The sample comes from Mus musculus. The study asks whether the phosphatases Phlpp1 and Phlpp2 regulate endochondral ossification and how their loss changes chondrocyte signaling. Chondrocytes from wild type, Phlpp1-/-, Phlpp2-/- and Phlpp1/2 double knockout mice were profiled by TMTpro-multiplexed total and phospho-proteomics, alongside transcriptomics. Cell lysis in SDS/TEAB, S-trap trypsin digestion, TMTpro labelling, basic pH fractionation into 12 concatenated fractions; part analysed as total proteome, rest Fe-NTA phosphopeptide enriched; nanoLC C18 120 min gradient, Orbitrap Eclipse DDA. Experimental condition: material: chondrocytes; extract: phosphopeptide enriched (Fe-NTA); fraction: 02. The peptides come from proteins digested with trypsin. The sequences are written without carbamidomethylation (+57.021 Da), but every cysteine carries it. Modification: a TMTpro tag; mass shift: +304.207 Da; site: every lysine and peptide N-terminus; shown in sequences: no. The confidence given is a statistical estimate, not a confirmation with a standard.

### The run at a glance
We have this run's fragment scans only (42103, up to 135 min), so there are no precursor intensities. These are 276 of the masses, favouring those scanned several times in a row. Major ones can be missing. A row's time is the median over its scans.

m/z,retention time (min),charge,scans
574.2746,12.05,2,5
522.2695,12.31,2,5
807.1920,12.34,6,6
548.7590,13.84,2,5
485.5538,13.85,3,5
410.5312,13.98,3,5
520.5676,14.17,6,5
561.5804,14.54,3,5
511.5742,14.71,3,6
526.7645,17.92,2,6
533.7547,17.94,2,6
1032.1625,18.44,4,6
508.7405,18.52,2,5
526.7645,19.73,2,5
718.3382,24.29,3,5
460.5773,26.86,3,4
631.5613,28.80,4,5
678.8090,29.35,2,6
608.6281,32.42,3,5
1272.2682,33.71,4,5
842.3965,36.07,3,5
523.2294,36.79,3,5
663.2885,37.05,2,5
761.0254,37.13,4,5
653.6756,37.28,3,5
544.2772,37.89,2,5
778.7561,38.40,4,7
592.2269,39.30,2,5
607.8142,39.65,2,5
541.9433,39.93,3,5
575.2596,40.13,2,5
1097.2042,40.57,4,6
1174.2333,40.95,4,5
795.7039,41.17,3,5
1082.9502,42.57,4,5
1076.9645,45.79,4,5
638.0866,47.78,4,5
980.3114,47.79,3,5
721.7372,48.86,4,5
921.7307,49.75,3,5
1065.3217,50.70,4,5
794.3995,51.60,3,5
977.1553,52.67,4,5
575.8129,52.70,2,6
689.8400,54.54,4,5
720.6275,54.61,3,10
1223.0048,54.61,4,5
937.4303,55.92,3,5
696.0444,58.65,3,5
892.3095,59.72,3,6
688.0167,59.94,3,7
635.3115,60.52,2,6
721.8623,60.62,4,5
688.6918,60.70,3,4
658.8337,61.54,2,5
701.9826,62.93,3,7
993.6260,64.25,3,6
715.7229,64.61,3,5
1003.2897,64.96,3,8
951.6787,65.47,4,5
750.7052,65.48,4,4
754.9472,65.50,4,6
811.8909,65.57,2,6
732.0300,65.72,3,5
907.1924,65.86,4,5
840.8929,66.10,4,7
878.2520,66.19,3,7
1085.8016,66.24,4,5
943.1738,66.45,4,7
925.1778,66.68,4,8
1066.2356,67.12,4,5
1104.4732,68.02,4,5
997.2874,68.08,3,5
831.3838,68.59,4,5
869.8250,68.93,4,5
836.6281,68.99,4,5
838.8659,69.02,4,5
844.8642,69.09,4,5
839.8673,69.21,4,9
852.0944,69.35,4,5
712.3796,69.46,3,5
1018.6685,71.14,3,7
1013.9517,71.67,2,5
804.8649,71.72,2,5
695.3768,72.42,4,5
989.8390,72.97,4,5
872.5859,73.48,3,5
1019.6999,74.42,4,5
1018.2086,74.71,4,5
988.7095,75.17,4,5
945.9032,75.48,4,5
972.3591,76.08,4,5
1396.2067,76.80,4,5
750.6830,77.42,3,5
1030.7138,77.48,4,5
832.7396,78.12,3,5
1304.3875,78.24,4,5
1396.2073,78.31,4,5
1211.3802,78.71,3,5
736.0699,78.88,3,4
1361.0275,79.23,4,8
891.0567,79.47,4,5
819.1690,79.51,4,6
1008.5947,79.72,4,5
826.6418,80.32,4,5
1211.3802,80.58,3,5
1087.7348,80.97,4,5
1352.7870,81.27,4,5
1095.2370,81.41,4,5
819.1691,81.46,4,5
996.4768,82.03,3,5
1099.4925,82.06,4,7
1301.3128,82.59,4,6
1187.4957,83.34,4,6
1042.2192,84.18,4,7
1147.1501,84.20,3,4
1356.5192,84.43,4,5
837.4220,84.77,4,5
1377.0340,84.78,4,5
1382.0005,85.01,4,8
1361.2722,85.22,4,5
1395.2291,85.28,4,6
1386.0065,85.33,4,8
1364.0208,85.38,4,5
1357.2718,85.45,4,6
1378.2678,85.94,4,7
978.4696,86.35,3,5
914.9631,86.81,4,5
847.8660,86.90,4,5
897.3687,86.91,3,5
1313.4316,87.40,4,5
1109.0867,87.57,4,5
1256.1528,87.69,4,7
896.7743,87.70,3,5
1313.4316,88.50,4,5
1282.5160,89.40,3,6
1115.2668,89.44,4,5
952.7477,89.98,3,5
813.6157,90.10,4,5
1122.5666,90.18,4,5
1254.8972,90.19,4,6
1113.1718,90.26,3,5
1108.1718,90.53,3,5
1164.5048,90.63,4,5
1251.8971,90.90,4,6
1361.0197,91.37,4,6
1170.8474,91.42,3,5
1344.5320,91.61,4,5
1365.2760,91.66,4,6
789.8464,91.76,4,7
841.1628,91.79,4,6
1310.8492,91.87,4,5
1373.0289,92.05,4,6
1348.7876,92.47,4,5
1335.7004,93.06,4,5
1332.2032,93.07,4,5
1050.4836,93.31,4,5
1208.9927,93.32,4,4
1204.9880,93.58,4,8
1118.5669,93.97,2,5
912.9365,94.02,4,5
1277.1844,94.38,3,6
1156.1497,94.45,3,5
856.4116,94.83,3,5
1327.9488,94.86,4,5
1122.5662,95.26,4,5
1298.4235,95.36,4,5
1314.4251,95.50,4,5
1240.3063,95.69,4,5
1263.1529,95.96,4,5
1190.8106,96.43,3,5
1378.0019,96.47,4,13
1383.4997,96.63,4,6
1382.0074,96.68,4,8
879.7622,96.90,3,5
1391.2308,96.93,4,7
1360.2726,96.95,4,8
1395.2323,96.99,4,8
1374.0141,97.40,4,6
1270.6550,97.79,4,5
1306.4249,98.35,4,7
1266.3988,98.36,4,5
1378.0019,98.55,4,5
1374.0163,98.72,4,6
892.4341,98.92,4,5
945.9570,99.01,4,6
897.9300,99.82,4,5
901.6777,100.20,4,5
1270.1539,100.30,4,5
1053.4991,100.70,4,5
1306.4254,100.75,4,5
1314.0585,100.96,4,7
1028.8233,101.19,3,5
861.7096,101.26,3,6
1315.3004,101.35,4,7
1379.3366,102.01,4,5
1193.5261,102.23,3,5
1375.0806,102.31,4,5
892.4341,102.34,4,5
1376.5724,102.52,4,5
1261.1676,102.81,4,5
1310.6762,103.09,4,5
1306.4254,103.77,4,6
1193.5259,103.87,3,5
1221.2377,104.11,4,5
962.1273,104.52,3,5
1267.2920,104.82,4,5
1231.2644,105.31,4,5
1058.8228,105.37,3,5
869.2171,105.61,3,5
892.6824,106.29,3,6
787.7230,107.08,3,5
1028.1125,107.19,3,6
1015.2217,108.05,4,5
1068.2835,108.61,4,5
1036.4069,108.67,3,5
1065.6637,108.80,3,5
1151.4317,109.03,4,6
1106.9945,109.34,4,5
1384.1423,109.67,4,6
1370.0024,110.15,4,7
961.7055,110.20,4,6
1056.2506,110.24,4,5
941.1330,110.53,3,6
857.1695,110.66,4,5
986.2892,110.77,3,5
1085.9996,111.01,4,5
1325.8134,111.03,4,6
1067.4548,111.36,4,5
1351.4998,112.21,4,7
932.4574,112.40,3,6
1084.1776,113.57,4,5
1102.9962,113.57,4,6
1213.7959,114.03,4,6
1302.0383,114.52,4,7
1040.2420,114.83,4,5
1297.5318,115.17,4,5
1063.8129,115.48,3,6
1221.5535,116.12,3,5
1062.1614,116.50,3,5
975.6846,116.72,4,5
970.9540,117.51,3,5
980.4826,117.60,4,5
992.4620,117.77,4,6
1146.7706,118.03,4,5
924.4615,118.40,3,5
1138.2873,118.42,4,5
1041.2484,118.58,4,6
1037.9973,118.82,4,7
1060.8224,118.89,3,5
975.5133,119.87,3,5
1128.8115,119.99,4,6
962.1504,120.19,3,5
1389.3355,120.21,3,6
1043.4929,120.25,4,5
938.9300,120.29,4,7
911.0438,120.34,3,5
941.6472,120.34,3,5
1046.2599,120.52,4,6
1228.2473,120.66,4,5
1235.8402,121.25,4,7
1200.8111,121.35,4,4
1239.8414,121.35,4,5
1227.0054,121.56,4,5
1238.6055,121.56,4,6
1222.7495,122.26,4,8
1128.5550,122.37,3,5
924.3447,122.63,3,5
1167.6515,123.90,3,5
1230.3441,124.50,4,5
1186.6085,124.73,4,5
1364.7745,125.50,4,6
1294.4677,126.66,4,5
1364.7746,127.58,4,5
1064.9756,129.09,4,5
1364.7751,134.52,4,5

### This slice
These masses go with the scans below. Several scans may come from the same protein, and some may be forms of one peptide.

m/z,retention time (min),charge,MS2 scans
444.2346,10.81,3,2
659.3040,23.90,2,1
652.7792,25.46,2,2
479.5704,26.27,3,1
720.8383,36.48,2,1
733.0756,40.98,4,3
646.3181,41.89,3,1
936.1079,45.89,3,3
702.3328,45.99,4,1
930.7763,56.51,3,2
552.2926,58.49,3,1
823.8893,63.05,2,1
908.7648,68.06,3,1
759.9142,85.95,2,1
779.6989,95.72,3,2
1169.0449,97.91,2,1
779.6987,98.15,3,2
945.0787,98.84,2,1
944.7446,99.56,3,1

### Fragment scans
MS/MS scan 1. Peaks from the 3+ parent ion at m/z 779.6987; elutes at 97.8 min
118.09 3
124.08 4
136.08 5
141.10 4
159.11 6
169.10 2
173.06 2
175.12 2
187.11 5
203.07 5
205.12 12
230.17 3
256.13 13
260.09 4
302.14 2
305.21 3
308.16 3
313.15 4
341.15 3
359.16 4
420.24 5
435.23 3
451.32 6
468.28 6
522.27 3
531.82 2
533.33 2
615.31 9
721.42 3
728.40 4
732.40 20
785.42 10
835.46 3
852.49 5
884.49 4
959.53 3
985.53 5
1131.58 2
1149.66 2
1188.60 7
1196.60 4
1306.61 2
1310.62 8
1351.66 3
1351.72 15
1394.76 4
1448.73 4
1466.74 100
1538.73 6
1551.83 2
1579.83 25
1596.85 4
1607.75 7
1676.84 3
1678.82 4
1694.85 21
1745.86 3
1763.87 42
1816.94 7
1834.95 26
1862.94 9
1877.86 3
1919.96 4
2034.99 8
Candidates:
#1 DLYRPLSSDDLDS[+79.9663]VGDSV, 98%
Protein: Isoform 2 of Serine/threonine-protein kinase DCLK1 (Dclk1, Q9JLM8-2)
Fragment assignments:
118.09,y1
205.12,y2
420.24,b1
533.33,b2
852.49,b4
531.82,b6 2+
1149.66,b7
1351.72,b9
1466.74,b10
1579.83,b11
1694.85,b12
187.11,y2-H2O
302.14,y3-H2O
359.16,y4-H2O
835.46,b4-NH3
1448.73,b10-H2O
1676.84,b12-H2O
1763.87,b13-H3PO4
1862.94,b14-H3PO4
1919.96,b15-H3PO4
2034.99,b16-H3PO4
1551.83,a11
173.06,internal-GD
203.07,internal-SD
260.09,internal-GDS
136.08,immonium Y
305.21,intact tag

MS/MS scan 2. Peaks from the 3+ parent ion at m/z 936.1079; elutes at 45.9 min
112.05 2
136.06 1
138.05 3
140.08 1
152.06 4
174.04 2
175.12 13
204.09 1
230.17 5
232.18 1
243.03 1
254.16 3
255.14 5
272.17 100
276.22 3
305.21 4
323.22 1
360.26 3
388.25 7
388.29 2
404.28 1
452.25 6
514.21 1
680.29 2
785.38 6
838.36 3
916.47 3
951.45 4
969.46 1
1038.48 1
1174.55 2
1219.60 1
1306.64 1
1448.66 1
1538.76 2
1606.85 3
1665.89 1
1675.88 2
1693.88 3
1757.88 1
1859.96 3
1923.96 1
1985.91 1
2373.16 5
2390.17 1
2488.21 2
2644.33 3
Candidates:
#1 M[+15.9949]PTQSDEEKS[+79.9663]PSPTAEDPR, 45%
#2 M[+15.9949]PTQSDEEKSPS[+79.9663]PTAEDPR, 40%
Too few site-determining ions to place the modification firmly.
Protein: Metastasis-associated protein MTA3 (Mta3, Q924K8)
Fragment assignments for the first candidate:
175.12,y1
272.17,y2
785.38,y7
969.46,y9
452.25,b1
254.16,y2-H2O
255.14,y2-NH3
951.45,y9-H2O
1038.48,y10-H3PO4
916.47,b6-CH4SO
1174.55,b8-CH4SO
1606.85,b9-CH4SO
1923.96,b12-H3PO4
514.21,internal-PTAED
305.21,intact tag

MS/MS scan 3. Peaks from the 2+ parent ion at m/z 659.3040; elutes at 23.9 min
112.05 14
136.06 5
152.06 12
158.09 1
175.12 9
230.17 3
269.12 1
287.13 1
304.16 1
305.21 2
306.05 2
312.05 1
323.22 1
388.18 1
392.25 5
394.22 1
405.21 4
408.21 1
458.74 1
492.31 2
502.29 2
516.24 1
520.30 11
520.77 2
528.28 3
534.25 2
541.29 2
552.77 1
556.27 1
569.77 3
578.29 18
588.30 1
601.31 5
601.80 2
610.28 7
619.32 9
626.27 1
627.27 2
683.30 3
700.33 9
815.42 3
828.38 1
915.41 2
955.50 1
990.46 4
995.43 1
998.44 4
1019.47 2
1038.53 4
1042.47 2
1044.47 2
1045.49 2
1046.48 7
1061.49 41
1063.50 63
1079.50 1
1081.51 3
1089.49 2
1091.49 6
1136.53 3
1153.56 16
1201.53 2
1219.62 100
Candidates:
#1 SQPS[+79.9663]ETER, 90%
Protein: Integrin alpha-3 (Itga3, Q62470)
Fragment assignments:
175.12,y1
304.16,y2
405.21,y3
534.25,y4
392.25,b1
520.30,b2
158.09,y1-NH3
287.13,y2-NH3
388.18,y3-NH3
516.24,y4-H2O
700.33,y6-H3PO4
828.38,y7-H3PO4
502.29,b2-H2O
815.42,b5-H3PO4
492.31,a2
305.21,intact tag

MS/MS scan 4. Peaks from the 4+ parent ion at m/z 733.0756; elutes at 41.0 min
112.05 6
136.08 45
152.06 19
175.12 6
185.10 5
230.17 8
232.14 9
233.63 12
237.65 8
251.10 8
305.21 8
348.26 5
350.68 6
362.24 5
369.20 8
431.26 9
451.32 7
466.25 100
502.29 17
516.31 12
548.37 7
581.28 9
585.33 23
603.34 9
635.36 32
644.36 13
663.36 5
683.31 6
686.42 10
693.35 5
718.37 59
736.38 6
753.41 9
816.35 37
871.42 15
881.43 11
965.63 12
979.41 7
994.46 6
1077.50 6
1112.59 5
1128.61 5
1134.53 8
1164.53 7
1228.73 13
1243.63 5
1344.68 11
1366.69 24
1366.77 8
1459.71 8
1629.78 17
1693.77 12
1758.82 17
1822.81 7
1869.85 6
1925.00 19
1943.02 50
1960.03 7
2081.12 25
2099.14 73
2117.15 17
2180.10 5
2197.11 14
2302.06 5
Candidates:
#1 GS[+79.9663]ATDYQESM[+15.9949]DTDKDDPHGR, 98%
Protein: Basic helix-loop-helix ARNT-like protein 1 (bmal1b, Q6F6D6)
Fragment assignments:
175.12,y1
232.14,y2
369.20,y3
185.10,y3 2+
466.25,y4
233.63,y4 2+
581.28,y5
1128.61,y7
1243.63,y8
1344.68,y9
1459.71,y10
1693.77,y12
1822.81,y13
362.24,b1
816.35,b5
979.41,b6
1629.78,y12-CH4SO
1758.82,y13-CH4SO
431.26,b2-H3PO4
502.29,b3-H3PO4
603.34,b4-H3PO4
683.31,b4-H2O
718.37,b5-H3PO4
881.43,b6-H3PO4
663.36,internal-DKD
136.08,immonium Y
305.21,intact tag

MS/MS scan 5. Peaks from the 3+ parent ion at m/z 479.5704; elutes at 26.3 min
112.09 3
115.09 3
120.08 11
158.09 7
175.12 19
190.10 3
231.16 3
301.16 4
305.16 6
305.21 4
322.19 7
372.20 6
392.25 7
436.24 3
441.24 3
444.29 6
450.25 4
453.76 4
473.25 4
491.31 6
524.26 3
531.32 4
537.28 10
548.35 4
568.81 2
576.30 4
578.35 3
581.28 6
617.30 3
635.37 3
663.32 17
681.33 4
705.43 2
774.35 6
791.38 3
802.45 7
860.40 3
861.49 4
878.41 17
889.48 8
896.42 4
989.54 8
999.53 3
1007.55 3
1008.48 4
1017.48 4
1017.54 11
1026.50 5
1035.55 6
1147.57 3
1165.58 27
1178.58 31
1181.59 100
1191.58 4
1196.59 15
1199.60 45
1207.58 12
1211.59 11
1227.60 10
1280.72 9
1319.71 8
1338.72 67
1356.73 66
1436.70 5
Candidates:
#1 RSQGS[+79.9663]SQFR, 98%
Protein: Serine/threonine-protein phosphatase 2A 56 kDa regulatory subunit alpha isoform (Ppp2r5a, Q6PD03)
Fragment assignments:
175.12,y1
322.19,y2
450.25,y3
537.28,y4
231.16,b1 2+
548.35,b2
158.09,y1-NH3
305.16,y2-NH3
663.32,y6-H3PO4
791.38,y7-H3PO4
878.41,y8-H3PO4
531.32,b2-NH3
802.45,b5-H3PO4
889.48,b6-H3PO4
1017.54,b7-H3PO4
1436.70,precursor
112.09,immonium R-NH3
120.08,immonium F
305.21,intact tag

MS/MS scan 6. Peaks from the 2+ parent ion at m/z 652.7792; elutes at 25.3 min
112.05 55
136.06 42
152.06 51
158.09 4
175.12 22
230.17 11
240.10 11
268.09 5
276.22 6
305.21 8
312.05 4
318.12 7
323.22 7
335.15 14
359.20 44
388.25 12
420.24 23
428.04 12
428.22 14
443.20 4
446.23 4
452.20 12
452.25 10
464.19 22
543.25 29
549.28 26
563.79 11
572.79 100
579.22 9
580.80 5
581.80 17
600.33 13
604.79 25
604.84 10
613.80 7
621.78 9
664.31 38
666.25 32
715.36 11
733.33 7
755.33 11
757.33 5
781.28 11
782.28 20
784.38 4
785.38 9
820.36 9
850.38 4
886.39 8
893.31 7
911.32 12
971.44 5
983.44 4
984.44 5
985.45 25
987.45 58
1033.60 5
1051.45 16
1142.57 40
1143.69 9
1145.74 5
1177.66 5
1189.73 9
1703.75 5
Candidates:
#1 M[+15.9949]PDDS[+79.9663]PSR, 90%
Protein: DNA topoisomerase 2-binding protein 1 (Topbp1, Q6ZQF0)
Fragment assignments:
175.12,y1
359.20,y3
452.25,b1
158.09,y1-NH3
428.22,y4-H3PO4
543.25,y5-H3PO4
755.33,y7-H3PO4
600.33,b3-CH4SO
715.36,b4-CH4SO
305.21,intact tag

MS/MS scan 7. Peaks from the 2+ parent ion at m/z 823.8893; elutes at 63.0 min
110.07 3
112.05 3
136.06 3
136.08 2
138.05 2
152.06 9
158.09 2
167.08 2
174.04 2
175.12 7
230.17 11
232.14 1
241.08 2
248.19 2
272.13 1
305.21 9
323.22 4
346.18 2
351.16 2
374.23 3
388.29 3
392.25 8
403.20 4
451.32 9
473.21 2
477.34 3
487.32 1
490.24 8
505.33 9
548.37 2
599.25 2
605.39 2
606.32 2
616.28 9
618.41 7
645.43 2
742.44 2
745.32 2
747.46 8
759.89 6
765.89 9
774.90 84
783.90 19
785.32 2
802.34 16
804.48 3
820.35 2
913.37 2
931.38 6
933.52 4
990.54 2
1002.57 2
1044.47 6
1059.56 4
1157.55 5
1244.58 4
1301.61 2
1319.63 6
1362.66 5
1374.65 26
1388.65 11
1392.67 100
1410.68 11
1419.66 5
Candidates:
#1 SLLEGEGS[+79.9663]SGGGGR, 95%
Protein: Keratin, type I cytoskeletal 10 (KRT10, P13645, Homo sapiens) (or a close relative), a common contaminant
Fragment assignments:
175.12,y1
232.14,y2
346.18,y4
403.20,y5
490.24,y6
392.25,b1
505.33,b2
618.41,b3
747.46,b4
804.48,b5
933.52,b6
990.54,b7
158.09,y1-NH3
272.13,y3-NH3
473.21,y6-NH3
616.28,y8-H3PO4
745.32,y9-H3PO4
802.34,y10-H3PO4
931.38,y11-H3PO4
1044.47,y12-H3PO4
487.32,b2-H2O
1059.56,b8-H3PO4
477.34,a2
774.90,precursor-H3PO4 2+
305.21,intact tag

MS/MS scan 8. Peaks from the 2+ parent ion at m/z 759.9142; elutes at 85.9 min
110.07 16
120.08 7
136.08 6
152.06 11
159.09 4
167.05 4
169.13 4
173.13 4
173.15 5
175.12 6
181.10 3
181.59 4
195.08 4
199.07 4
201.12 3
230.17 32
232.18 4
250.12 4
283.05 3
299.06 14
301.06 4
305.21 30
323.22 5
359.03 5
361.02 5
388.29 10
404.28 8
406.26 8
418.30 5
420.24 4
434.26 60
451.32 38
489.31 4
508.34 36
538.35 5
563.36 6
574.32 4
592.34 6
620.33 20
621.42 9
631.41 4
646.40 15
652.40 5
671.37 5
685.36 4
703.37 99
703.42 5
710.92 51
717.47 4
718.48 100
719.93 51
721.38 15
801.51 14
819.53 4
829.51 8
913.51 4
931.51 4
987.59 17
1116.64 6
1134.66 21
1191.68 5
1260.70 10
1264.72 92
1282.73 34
Candidates:
#1 EWT[+79.9663]PLGK, 99%
Protein: AP-3 complex subunit beta-1 (Ap3b1, Q9Z1T1)
Fragment assignments:
451.32,y1
508.34,y2
621.42,y3
718.48,y4
434.26,b1
620.33,b2
801.51,y5-H3PO4
987.59,y6-H3PO4
703.37,b3-H3PO4
913.51,b5-H3PO4
406.26,a1
592.34,a2
710.92,precursor-H3PO4 2+
159.09,immonium W
305.21,intact tag

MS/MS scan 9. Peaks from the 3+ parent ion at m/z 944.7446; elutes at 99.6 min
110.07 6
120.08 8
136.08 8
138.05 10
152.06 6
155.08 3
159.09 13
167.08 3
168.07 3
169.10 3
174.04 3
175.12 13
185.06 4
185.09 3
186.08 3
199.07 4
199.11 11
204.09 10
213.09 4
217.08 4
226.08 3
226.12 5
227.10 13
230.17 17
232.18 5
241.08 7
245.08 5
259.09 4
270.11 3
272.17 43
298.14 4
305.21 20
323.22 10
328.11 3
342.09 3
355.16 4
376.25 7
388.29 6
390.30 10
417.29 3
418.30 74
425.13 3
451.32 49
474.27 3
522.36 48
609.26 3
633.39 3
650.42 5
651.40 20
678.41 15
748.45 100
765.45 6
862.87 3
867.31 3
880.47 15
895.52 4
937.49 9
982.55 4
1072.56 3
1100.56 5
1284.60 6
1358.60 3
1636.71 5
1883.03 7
Candidates:
#1 LPYSDGYS[+79.9663]DAS[+79.9663]DDSFPEAK, 95%
Protein: CTP synthase 2 (Ctps2, P70303)
Fragment assignments:
451.32,y1
522.36,y2
651.40,y3
748.45,y4
895.52,y5
982.55,y6
418.30,b1
678.41,b3
765.45,b4
880.47,b5
937.49,b6
1100.56,b7
633.39,y3-H2O
1284.60,b9-H3PO4
390.30,a1
650.42,a3
1072.56,a7
199.11,internal-PE-CO
227.10,internal-PE
298.14,internal-PEA
120.08,immonium F
136.08,immonium Y
305.21,intact tag

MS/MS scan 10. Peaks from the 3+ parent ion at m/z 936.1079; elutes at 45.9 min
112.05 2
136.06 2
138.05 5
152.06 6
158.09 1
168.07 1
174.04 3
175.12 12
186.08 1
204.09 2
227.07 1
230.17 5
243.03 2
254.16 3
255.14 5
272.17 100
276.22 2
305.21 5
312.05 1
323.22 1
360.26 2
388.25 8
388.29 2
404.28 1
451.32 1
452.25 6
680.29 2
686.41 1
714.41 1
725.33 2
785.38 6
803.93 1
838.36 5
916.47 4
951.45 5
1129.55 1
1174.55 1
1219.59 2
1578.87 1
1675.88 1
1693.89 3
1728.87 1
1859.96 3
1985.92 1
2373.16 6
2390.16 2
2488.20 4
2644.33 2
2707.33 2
Candidates:
#1 M[+15.9949]PTQSDEEKSPS[+79.9663]PTAEDPR, 70%
#2 M[+15.9949]PTQSDEEKS[+79.9663]PSPTAEDPR, 15%
Too few site-determining ions to place the modification firmly.
Protein: Metastasis-associated protein MTA3 (Mta3, Q924K8)
Fragment assignments for the first candidate:
175.12,y1
272.17,y2
785.38,y7
452.25,b1
158.09,y1-NH3
254.16,y2-H2O
255.14,y2-NH3
951.45,y9-H3PO4
1728.87,y13-H3PO4
714.41,b4-CH4SO
916.47,b6-CH4SO
1174.55,b8-CH4SO
1693.89,b10-CH4SO
305.21,intact tag

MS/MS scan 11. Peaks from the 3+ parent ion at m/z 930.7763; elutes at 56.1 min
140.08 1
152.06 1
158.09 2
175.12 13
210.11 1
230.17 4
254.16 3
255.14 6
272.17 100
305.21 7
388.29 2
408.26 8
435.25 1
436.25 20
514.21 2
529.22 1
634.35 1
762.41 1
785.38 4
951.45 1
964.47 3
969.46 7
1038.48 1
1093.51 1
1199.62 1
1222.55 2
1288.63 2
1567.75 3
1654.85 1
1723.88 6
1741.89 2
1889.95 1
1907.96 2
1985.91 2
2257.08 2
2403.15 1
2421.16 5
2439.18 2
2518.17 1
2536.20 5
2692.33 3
Candidates:
#1 MPTQSDEEKS[+79.9663]PSPTAEDPR, 90%
#2 MPTQSDEEKSPS[+79.9663]PTAEDPR, 10%
Too few site-determining ions to place the modification firmly.
Protein: Metastasis-associated protein MTA3 (Mta3, Q924K8)
Fragment assignments for the first candidate:
175.12,y1
272.17,y2
785.38,y7
969.46,y9
436.25,b1
634.35,b3
762.41,b4
964.47,b6
1093.51,b7
1222.55,b8
1654.85,b9
158.09,y1-NH3
254.16,y2-H2O
255.14,y2-NH3
951.45,y9-H2O
1038.48,y10-H3PO4
1723.88,b10-H3PO4
1907.96,b12-H3PO4
2257.08,b15-H2O
2421.16,b17-H3PO4
408.26,a1
514.21,internal-PTAED
529.22,internal-PTQSD
305.21,intact tag

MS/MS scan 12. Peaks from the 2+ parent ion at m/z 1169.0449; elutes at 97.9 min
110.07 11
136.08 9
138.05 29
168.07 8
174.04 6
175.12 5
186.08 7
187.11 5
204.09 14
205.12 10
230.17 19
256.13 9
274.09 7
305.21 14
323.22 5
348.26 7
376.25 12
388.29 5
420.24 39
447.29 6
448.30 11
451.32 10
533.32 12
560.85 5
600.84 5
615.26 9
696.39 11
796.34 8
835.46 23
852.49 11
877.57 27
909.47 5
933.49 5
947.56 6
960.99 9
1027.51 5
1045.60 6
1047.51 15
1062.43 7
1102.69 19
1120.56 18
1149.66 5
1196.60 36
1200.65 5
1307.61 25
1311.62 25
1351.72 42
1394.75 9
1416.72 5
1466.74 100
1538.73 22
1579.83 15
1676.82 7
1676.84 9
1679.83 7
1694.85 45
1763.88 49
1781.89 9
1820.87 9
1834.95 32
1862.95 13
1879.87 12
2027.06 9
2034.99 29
Same neutral mass as scan 1, at another charge and at about the same time. Recurring here: scan 1's b2, b4, b7, b9, b10, b11, b12 and y2.
Candidates:
#1 DLYRPLSSDDLDS[+79.9663]VGDSV, 85%
#2 DLYRPLSSDDLDSVGDS[+79.9663]V, 10%
Too few site-determining ions to place the modification firmly.
Protein: Isoform 2 of Serine/threonine-protein kinase DCLK1 (Dclk1, Q9JLM8-2)
Fragment assignments for the first candidate:
205.12,y2
420.24,b1
533.32,b2
696.39,b3
852.49,b4
1149.66,b7
1351.72,b9
1466.74,b10
1579.83,b11
1694.85,b12
187.11,y2-H2O
835.46,b4-NH3
1045.60,b6-NH3
1676.84,b12-H2O
1763.88,b13-H3PO4
1862.95,b14-H3PO4
2034.99,b16-H3PO4
615.26,internal-PLSSDD
136.08,immonium Y
305.21,intact tag

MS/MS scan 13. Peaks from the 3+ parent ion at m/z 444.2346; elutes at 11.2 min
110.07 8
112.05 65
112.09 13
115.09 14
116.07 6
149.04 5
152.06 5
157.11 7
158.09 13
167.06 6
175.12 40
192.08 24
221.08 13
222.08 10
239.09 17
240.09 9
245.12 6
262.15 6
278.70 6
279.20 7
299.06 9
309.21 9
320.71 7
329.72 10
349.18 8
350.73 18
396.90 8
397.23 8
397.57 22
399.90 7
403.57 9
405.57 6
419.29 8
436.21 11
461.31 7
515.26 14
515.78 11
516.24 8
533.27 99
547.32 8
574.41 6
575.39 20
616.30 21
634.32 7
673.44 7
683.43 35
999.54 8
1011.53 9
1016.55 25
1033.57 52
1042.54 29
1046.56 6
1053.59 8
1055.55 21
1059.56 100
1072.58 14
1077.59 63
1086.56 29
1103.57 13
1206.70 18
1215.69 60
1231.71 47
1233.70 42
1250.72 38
Candidates:
#1 RRT[+79.9663]PSSSR, 99%
Protein: Serine and arginine-rich splicing factor 11 (Srsf11, E9Q6E5)
Fragment assignments:
175.12,y1
262.15,y2
349.18,y3
436.21,y4
533.27,y5
461.31,b1
309.21,b2 2+
157.11,y1-H2O
158.09,y1-NH3
245.12,y2-NH3
515.26,y5-H2O
516.24,y5-NH3
616.30,y6-H3PO4
350.73,b3-H3PO4 2+
112.09,immonium R-NH3

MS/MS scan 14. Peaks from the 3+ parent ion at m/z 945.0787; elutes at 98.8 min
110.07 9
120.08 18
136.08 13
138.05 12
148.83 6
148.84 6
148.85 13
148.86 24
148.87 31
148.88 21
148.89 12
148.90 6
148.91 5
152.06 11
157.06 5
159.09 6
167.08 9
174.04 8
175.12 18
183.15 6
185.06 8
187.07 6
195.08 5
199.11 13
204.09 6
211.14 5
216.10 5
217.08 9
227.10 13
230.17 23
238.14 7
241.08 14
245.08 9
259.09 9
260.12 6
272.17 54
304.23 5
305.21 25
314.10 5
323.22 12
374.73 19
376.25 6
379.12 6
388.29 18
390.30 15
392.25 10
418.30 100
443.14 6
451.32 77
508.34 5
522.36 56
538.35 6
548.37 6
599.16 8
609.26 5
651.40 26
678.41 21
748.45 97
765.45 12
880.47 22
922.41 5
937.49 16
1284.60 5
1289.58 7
Candidates:
#1 LPYSDGYS[+79.9663]DAS[+79.9663]DDSFPEAK at M+1, 55%
#2 LPYSDGYS[+79.9663]DASDDS[+79.9663]FPEAK at M+1, 20%
#3 LPYSDGYSDAS[+79.9663]DDS[+79.9663]FPEAK at M+1, 15%
Too few site-determining ions to place the modification firmly.
Protein: CTP synthase 2 (Ctps2, P70303)
Fragment assignments for the first candidate:
451.32,y1
522.36,y2
651.40,y3
748.45,y4
374.73,y4 2+
418.30,b1
678.41,b3
765.45,b4
880.47,b5
937.49,b6
1284.60,b9-H3PO4
390.30,a1
187.07,internal-DA
199.11,internal-PE-CO
227.10,internal-PE
120.08,immonium F
136.08,immonium Y
305.21,intact tag

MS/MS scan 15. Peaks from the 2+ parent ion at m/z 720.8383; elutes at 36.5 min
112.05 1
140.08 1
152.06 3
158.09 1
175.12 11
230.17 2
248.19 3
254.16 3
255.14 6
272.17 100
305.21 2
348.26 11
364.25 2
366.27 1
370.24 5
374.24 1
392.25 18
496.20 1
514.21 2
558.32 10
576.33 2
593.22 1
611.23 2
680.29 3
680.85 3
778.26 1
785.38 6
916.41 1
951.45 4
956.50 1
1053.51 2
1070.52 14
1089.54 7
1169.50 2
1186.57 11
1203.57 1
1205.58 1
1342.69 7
Against scan 11, this peptide measures about 1349.65 Da lighter. The peaks in common include scan 11's y1, y2 and y7.
Candidates:
#1 SPS[+79.9663]PTAEDPR, 95%
Protein: Metastasis-associated protein MTA3 (Mta3, Q924K8)
Fragment assignments:
175.12,y1
272.17,y2
785.38,y7
392.25,b1
1169.50,b8
158.09,y1-NH3
254.16,y2-H2O
255.14,y2-NH3
951.45,y9-H3PO4
558.32,b3-H3PO4
956.50,b7-H3PO4
364.25,a1
514.21,internal-PTAED
305.21,intact tag

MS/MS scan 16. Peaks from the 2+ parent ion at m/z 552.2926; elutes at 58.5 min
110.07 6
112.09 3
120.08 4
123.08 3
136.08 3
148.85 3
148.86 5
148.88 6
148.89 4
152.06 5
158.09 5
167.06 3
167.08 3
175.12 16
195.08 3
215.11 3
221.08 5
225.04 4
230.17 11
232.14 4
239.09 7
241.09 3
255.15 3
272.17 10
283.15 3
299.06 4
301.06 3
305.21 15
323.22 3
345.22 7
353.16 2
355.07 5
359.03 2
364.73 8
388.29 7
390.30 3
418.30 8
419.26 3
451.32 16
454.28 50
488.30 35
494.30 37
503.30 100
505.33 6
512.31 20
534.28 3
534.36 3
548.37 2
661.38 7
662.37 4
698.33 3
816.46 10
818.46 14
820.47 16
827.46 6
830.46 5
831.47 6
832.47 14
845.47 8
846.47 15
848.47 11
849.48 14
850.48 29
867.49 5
Candidates:
#1 LSS[+79.9663]SLGR, 30%
#2 ISS[+79.9663]SLGR, 30%
#3 LSSS[+79.9663]LGR, 30%
Protein: Rhotekin (Rtkn, Q8C6B2)
Fragment assignments for the first candidate:
175.12,y1
232.14,y2
345.22,y3
418.30,b1
505.33,b2
158.09,y1-NH3
215.11,y2-NH3
661.38,b4-H3PO4
390.30,a1
503.30,precursor-H3PO4 2+
112.09,immonium R-NH3
305.21,intact tag

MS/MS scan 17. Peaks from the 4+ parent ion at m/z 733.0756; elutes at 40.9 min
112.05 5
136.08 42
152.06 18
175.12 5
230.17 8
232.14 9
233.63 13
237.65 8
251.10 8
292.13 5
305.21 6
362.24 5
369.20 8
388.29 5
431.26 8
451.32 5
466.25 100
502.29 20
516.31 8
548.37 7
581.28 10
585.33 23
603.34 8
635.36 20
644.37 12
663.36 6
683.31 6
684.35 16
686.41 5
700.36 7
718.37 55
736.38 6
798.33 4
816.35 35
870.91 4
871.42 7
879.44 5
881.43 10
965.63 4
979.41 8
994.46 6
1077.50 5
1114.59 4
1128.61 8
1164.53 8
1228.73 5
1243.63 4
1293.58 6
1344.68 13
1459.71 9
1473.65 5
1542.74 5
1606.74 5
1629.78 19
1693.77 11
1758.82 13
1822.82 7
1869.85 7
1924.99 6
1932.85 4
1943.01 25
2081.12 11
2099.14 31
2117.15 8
Same precursor as scan 4 and at about the same time. Shared peaks include scan 4's y4 2+, y5, y7, y8, y9, y10, y12 and y13.
Candidates:
#1 GS[+79.9663]ATDYQESM[+15.9949]DTDKDDPHGR, 99%
Protein: Basic helix-loop-helix ARNT-like protein 1 (bmal1b, Q6F6D6)
Fragment assignments:
175.12,y1
232.14,y2
369.20,y3
466.25,y4
233.63,y4 2+
581.28,y5
1128.61,y7
1243.63,y8
1344.68,y9
1459.71,y10
1606.74,y11
1693.77,y12
1822.82,y13
362.24,b1
816.35,b5
979.41,b6
1542.74,y11-CH4SO
1629.78,y12-CH4SO
1758.82,y13-CH4SO
1932.85,y14-H2O
431.26,b2-H3PO4
502.29,b3-H3PO4
603.34,b4-H3PO4
683.31,b4-H2O
718.37,b5-H3PO4
798.33,b5-H2O
881.43,b6-H3PO4
292.13,internal-YQ
663.36,internal-DKD
136.08,immonium Y
305.21,intact tag

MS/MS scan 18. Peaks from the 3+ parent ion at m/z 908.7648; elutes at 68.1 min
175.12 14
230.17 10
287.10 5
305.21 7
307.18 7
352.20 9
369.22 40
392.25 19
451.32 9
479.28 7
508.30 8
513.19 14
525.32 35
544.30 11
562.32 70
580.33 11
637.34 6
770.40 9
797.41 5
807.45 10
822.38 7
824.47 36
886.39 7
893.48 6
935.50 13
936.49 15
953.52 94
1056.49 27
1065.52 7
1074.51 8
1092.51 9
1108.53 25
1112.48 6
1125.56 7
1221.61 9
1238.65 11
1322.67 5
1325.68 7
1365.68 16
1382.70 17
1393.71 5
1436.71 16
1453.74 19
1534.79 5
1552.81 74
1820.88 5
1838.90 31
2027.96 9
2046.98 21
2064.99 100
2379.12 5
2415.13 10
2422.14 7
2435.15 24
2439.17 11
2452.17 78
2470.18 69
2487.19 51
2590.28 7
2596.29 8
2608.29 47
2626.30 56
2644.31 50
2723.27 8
Candidates:
#1 SST[+79.9663]PEGNDVAGSLGDEGLERPPR, 98%
Protein: Genetic suppressor element 1, coiled-coil protein (Gse1, M0QWG1)
Fragment assignments:
175.12,y1
369.22,y3
525.32,y4
824.47,y7
953.52,y8
1125.56,y10
1238.65,y11
1325.68,y12
1382.70,y13
1453.74,y14
1552.81,y15
1838.90,y18
2064.99,y20
392.25,b1
479.28,b2
886.39,b5
352.20,y3-NH3
508.30,y4-NH3
637.34,y5-NH3
807.45,y7-NH3
935.50,y8-H2O
936.49,y8-NH3
1108.53,y10-NH3
1365.68,y13-NH3
1436.71,y14-NH3
1534.79,y15-H2O
1820.88,y18-H2O
2046.98,y20-H2O
562.32,b3-H3PO4
1074.51,b8-H3PO4
2452.17,b22-H3PO4
287.10,internal-GND
513.19,internal-PEGND
305.21,intact tag

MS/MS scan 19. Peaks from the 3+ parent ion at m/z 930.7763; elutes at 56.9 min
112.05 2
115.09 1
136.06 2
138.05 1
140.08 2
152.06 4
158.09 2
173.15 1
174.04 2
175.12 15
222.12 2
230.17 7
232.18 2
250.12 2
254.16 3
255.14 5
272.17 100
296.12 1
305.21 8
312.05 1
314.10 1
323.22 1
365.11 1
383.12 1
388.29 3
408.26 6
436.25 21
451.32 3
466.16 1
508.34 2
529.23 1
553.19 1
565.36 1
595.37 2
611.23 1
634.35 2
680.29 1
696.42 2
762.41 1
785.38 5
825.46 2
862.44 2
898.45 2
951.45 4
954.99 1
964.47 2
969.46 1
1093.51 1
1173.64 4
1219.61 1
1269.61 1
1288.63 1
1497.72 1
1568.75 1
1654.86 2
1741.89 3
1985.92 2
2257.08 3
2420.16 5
The same precursor as scan 11. The peaks in common include scan 11's b4, b6, b7, b9, y1, y2, y7 and y9.
Candidates:
#1 MPTQSDEEKS[+79.9663]PSPTAEDPR, 85%
#2 MPTQSDEEKSPS[+79.9663]PTAEDPR, 15%
Too few site-determining ions to place the modification firmly.
Protein: Metastasis-associated protein MTA3 (Mta3, Q924K8)
Fragment assignments for the first candidate:
175.12,y1
272.17,y2
785.38,y7
969.46,y9
1568.75,y11
436.25,b1
634.35,b3
762.41,b4
964.47,b6
1093.51,b7
1654.86,b9
158.09,y1-NH3
254.16,y2-H2O
255.14,y2-NH3
951.45,y9-H2O
862.44,b10-H3PO4 2+
2257.08,b15-H2O
408.26,a1
529.23,internal-PTQSD
305.21,intact tag

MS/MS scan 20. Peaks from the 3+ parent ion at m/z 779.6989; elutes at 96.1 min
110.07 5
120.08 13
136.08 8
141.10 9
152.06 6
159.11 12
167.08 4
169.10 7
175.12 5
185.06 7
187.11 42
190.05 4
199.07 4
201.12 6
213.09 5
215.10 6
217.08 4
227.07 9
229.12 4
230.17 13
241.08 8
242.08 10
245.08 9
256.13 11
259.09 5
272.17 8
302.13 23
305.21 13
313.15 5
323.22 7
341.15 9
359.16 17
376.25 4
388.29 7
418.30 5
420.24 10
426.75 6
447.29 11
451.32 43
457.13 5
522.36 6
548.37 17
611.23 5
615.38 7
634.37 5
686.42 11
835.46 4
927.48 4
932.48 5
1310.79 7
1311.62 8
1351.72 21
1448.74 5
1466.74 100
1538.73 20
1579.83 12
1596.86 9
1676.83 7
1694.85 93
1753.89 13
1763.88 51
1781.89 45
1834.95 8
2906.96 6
The same neutral mass as scan 12, in a different charge state, but 2 min earlier. A modification may sit on another residue here, which would move the fragments between the two sites. Shared peaks include that scan's b1, b9, b10, b11 and b12.
Candidates:
#1 DLYRPLSSDDLDSVGDS[+79.9663]V, 99%
Protein: Isoform 2 of Serine/threonine-protein kinase DCLK1 (Dclk1, Q9JLM8-2)
Fragment assignments:
457.13,y4
420.24,b1
426.75,b4 2+
1351.72,b9
1466.74,b10
1579.83,b11
1694.85,b12
1781.89,b13
187.11,y2-H3PO4
302.13,y3-H3PO4
359.16,y4-H3PO4
835.46,b4-NH3
1448.74,b10-H2O
1676.83,b12-H2O
1763.88,b13-H2O
1753.89,a13
201.12,internal-LS
229.12,internal-DL
136.08,immonium Y
305.21,intact tag

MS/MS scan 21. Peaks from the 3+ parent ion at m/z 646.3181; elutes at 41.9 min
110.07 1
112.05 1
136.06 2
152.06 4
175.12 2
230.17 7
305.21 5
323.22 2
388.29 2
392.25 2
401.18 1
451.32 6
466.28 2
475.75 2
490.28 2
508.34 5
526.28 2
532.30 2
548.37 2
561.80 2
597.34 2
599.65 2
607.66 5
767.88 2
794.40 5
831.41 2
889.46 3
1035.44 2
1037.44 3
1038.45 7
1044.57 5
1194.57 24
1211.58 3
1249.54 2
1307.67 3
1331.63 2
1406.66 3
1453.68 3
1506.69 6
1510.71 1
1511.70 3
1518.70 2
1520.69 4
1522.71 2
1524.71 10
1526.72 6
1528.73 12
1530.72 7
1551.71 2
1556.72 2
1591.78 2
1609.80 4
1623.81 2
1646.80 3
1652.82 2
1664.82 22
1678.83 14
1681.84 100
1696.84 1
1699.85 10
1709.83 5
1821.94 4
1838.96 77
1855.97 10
Candidates:
#1 SAS[+79.9663]FDREDHGK, 85%
#2 S[+79.9663]ASFDREDHGK, 5%
Too few site-determining ions to place the modification firmly.
Protein: Transcription factor HIVEP3 (Hivep3, A2A884)
Fragment assignments for the first candidate:
451.32,y1
508.34,y2
1307.67,y8
392.25,b1
532.30,b3-H3PO4
794.40,b5-H3PO4
475.75,b6-H3PO4 2+
1194.57,b8-H3PO4
1331.63,b9-H3PO4
110.07,immonium H
305.21,intact tag

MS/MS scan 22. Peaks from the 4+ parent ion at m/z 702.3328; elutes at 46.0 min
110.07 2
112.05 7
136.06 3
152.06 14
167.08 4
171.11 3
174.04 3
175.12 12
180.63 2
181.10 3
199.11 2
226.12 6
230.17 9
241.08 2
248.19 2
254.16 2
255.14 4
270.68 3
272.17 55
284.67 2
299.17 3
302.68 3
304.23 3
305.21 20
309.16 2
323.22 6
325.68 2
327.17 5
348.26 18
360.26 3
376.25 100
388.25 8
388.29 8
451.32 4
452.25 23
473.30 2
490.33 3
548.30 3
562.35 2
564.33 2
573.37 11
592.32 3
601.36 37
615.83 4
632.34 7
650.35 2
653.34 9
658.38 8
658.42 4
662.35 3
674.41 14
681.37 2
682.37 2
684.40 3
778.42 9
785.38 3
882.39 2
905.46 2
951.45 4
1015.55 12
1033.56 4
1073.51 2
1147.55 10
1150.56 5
Relative to scan 11, this peptide measures about 16.00 Da heavier. Shared peaks include that scan's y1, y2 and y7. Moved by the same mass: that scan's b1 to 452.25, b3 to 650.35.
Candidates:
#1 M[+15.9949]PTQSDEEKSPS[+79.9663]PTAEDPR, 55%
#2 M[+15.9949]PTQSDEEKS[+79.9663]PSPTAEDPR, 30%
Too few site-determining ions to place the modification firmly.
Protein: Metastasis-associated protein MTA3 (Mta3, Q924K8)
Fragment assignments for the first candidate:
175.12,y1
272.17,y2
785.38,y7
452.25,b1
650.35,b3
254.16,y2-H2O
255.14,y2-NH3
951.45,y9-H3PO4
632.34,b3-H2O
309.16,internal-PTQ-H2O
327.17,internal-PTQ
305.21,intact tag

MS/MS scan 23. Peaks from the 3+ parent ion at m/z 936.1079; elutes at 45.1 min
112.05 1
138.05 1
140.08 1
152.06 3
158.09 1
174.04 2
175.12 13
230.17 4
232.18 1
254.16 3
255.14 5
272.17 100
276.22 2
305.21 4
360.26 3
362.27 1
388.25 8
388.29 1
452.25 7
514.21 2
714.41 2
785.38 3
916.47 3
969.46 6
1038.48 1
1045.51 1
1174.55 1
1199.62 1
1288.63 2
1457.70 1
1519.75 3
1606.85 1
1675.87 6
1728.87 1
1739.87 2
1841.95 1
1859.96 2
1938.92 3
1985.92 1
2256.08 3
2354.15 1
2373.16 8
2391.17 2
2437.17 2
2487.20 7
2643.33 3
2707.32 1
Compared with scan 11, the neutral mass is about 15.99 Da heavier. Shared peaks include that scan's y1, y2, y7 and y9. Shifted by that mass: scan 11's b1 to 452.25.
Candidates:
#1 M[+15.9949]PTQSDEEKS[+79.9663]PSPTAEDPR, 85%
Protein: Metastasis-associated protein MTA3 (Mta3, Q924K8)
Fragment assignments:
175.12,y1
272.17,y2
785.38,y7
969.46,y9
452.25,b1
158.09,y1-NH3
254.16,y2-H2O
255.14,y2-NH3
1038.48,y10-H3PO4
1728.87,y13-H3PO4
714.41,b4-CH4SO
916.47,b6-CH4SO
1045.51,b7-CH4SO
1174.55,b8-CH4SO
1606.85,b9-CH4SO
1739.87,b10-H3PO4
2437.17,b17-H3PO4
514.21,internal-PTAED
305.21,intact tag

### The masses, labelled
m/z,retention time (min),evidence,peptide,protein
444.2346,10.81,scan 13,RRT[+79.9663]PSSSR,Srsf11
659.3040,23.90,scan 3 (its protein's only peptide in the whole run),SQPS[+79.9663]ETER,Itga3 (rests on one peptide)
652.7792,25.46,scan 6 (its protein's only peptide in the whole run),M[+15.9949]PDDS[+79.9663]PSR,Topbp1 (rests on one peptide)
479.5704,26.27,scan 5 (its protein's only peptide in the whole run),RSQGS[+79.9663]SQFR,Ppp2r5a (rests on one peptide)
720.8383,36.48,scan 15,SPS[+79.9663]PTAEDPR,Mta3
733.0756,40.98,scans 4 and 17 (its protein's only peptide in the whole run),GS[+79.9663]ATDYQESM[+15.9949]DTDKDDPHGR,bmal1b (rests on one peptide)
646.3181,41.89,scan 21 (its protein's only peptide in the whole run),SAS[+79.9663]FDREDHGK (site uncertain),Hivep3 (rests on one peptide)
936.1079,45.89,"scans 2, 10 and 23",M[+15.9949]PTQSDEEKS[+79.9663]PSPTAEDPR,Mta3
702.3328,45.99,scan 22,M[+15.9949]PTQSDEEKSPS[+79.9663]PTAEDPR (site uncertain),Mta3
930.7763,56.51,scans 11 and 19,MPTQSDEEKS[+79.9663]PSPTAEDPR (site uncertain),Mta3
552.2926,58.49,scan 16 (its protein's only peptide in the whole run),LSS[+79.9663]SLGR (site uncertain),Rtkn (rests on one peptide)
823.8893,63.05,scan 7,SLLEGEGS[+79.9663]SGGGGR,"KRT10 of Homo sapiens (or a close relative), a contaminant"
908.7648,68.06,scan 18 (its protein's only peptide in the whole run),SST[+79.9663]PEGNDVAGSLGDEGLERPPR,Gse1 (rests on one peptide)
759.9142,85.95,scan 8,EWT[+79.9663]PLGK,Ap3b1
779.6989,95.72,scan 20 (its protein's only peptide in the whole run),DLYRPLSSDDLDSVGDS[+79.9663]V,Dclk1 (rests on one peptide)
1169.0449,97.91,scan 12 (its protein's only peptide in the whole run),DLYRPLSSDDLDS[+79.9663]VGDSV (site uncertain),Dclk1 (rests on one peptide)
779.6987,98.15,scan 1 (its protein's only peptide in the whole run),DLYRPLSSDDLDS[+79.9663]VGDSV,Dclk1 (rests on one peptide)
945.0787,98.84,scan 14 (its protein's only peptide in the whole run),LPYSDGYS[+79.9663]DAS[+79.9663]DDSFPEAK at M+1 (site uncertain),Ctps2 (rests on one peptide)
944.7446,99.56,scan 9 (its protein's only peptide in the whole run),LPYSDGYS[+79.9663]DAS[+79.9663]DDSFPEAK,Ctps2 (rests on one peptide)

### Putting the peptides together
- Scans 2, 10, 11, 15, 19, 22 and 23: 2 peptides of Metastasis-associated protein MTA3 (Mta3, Q924K8). These scans cover residues 416-434 of its 591 residues.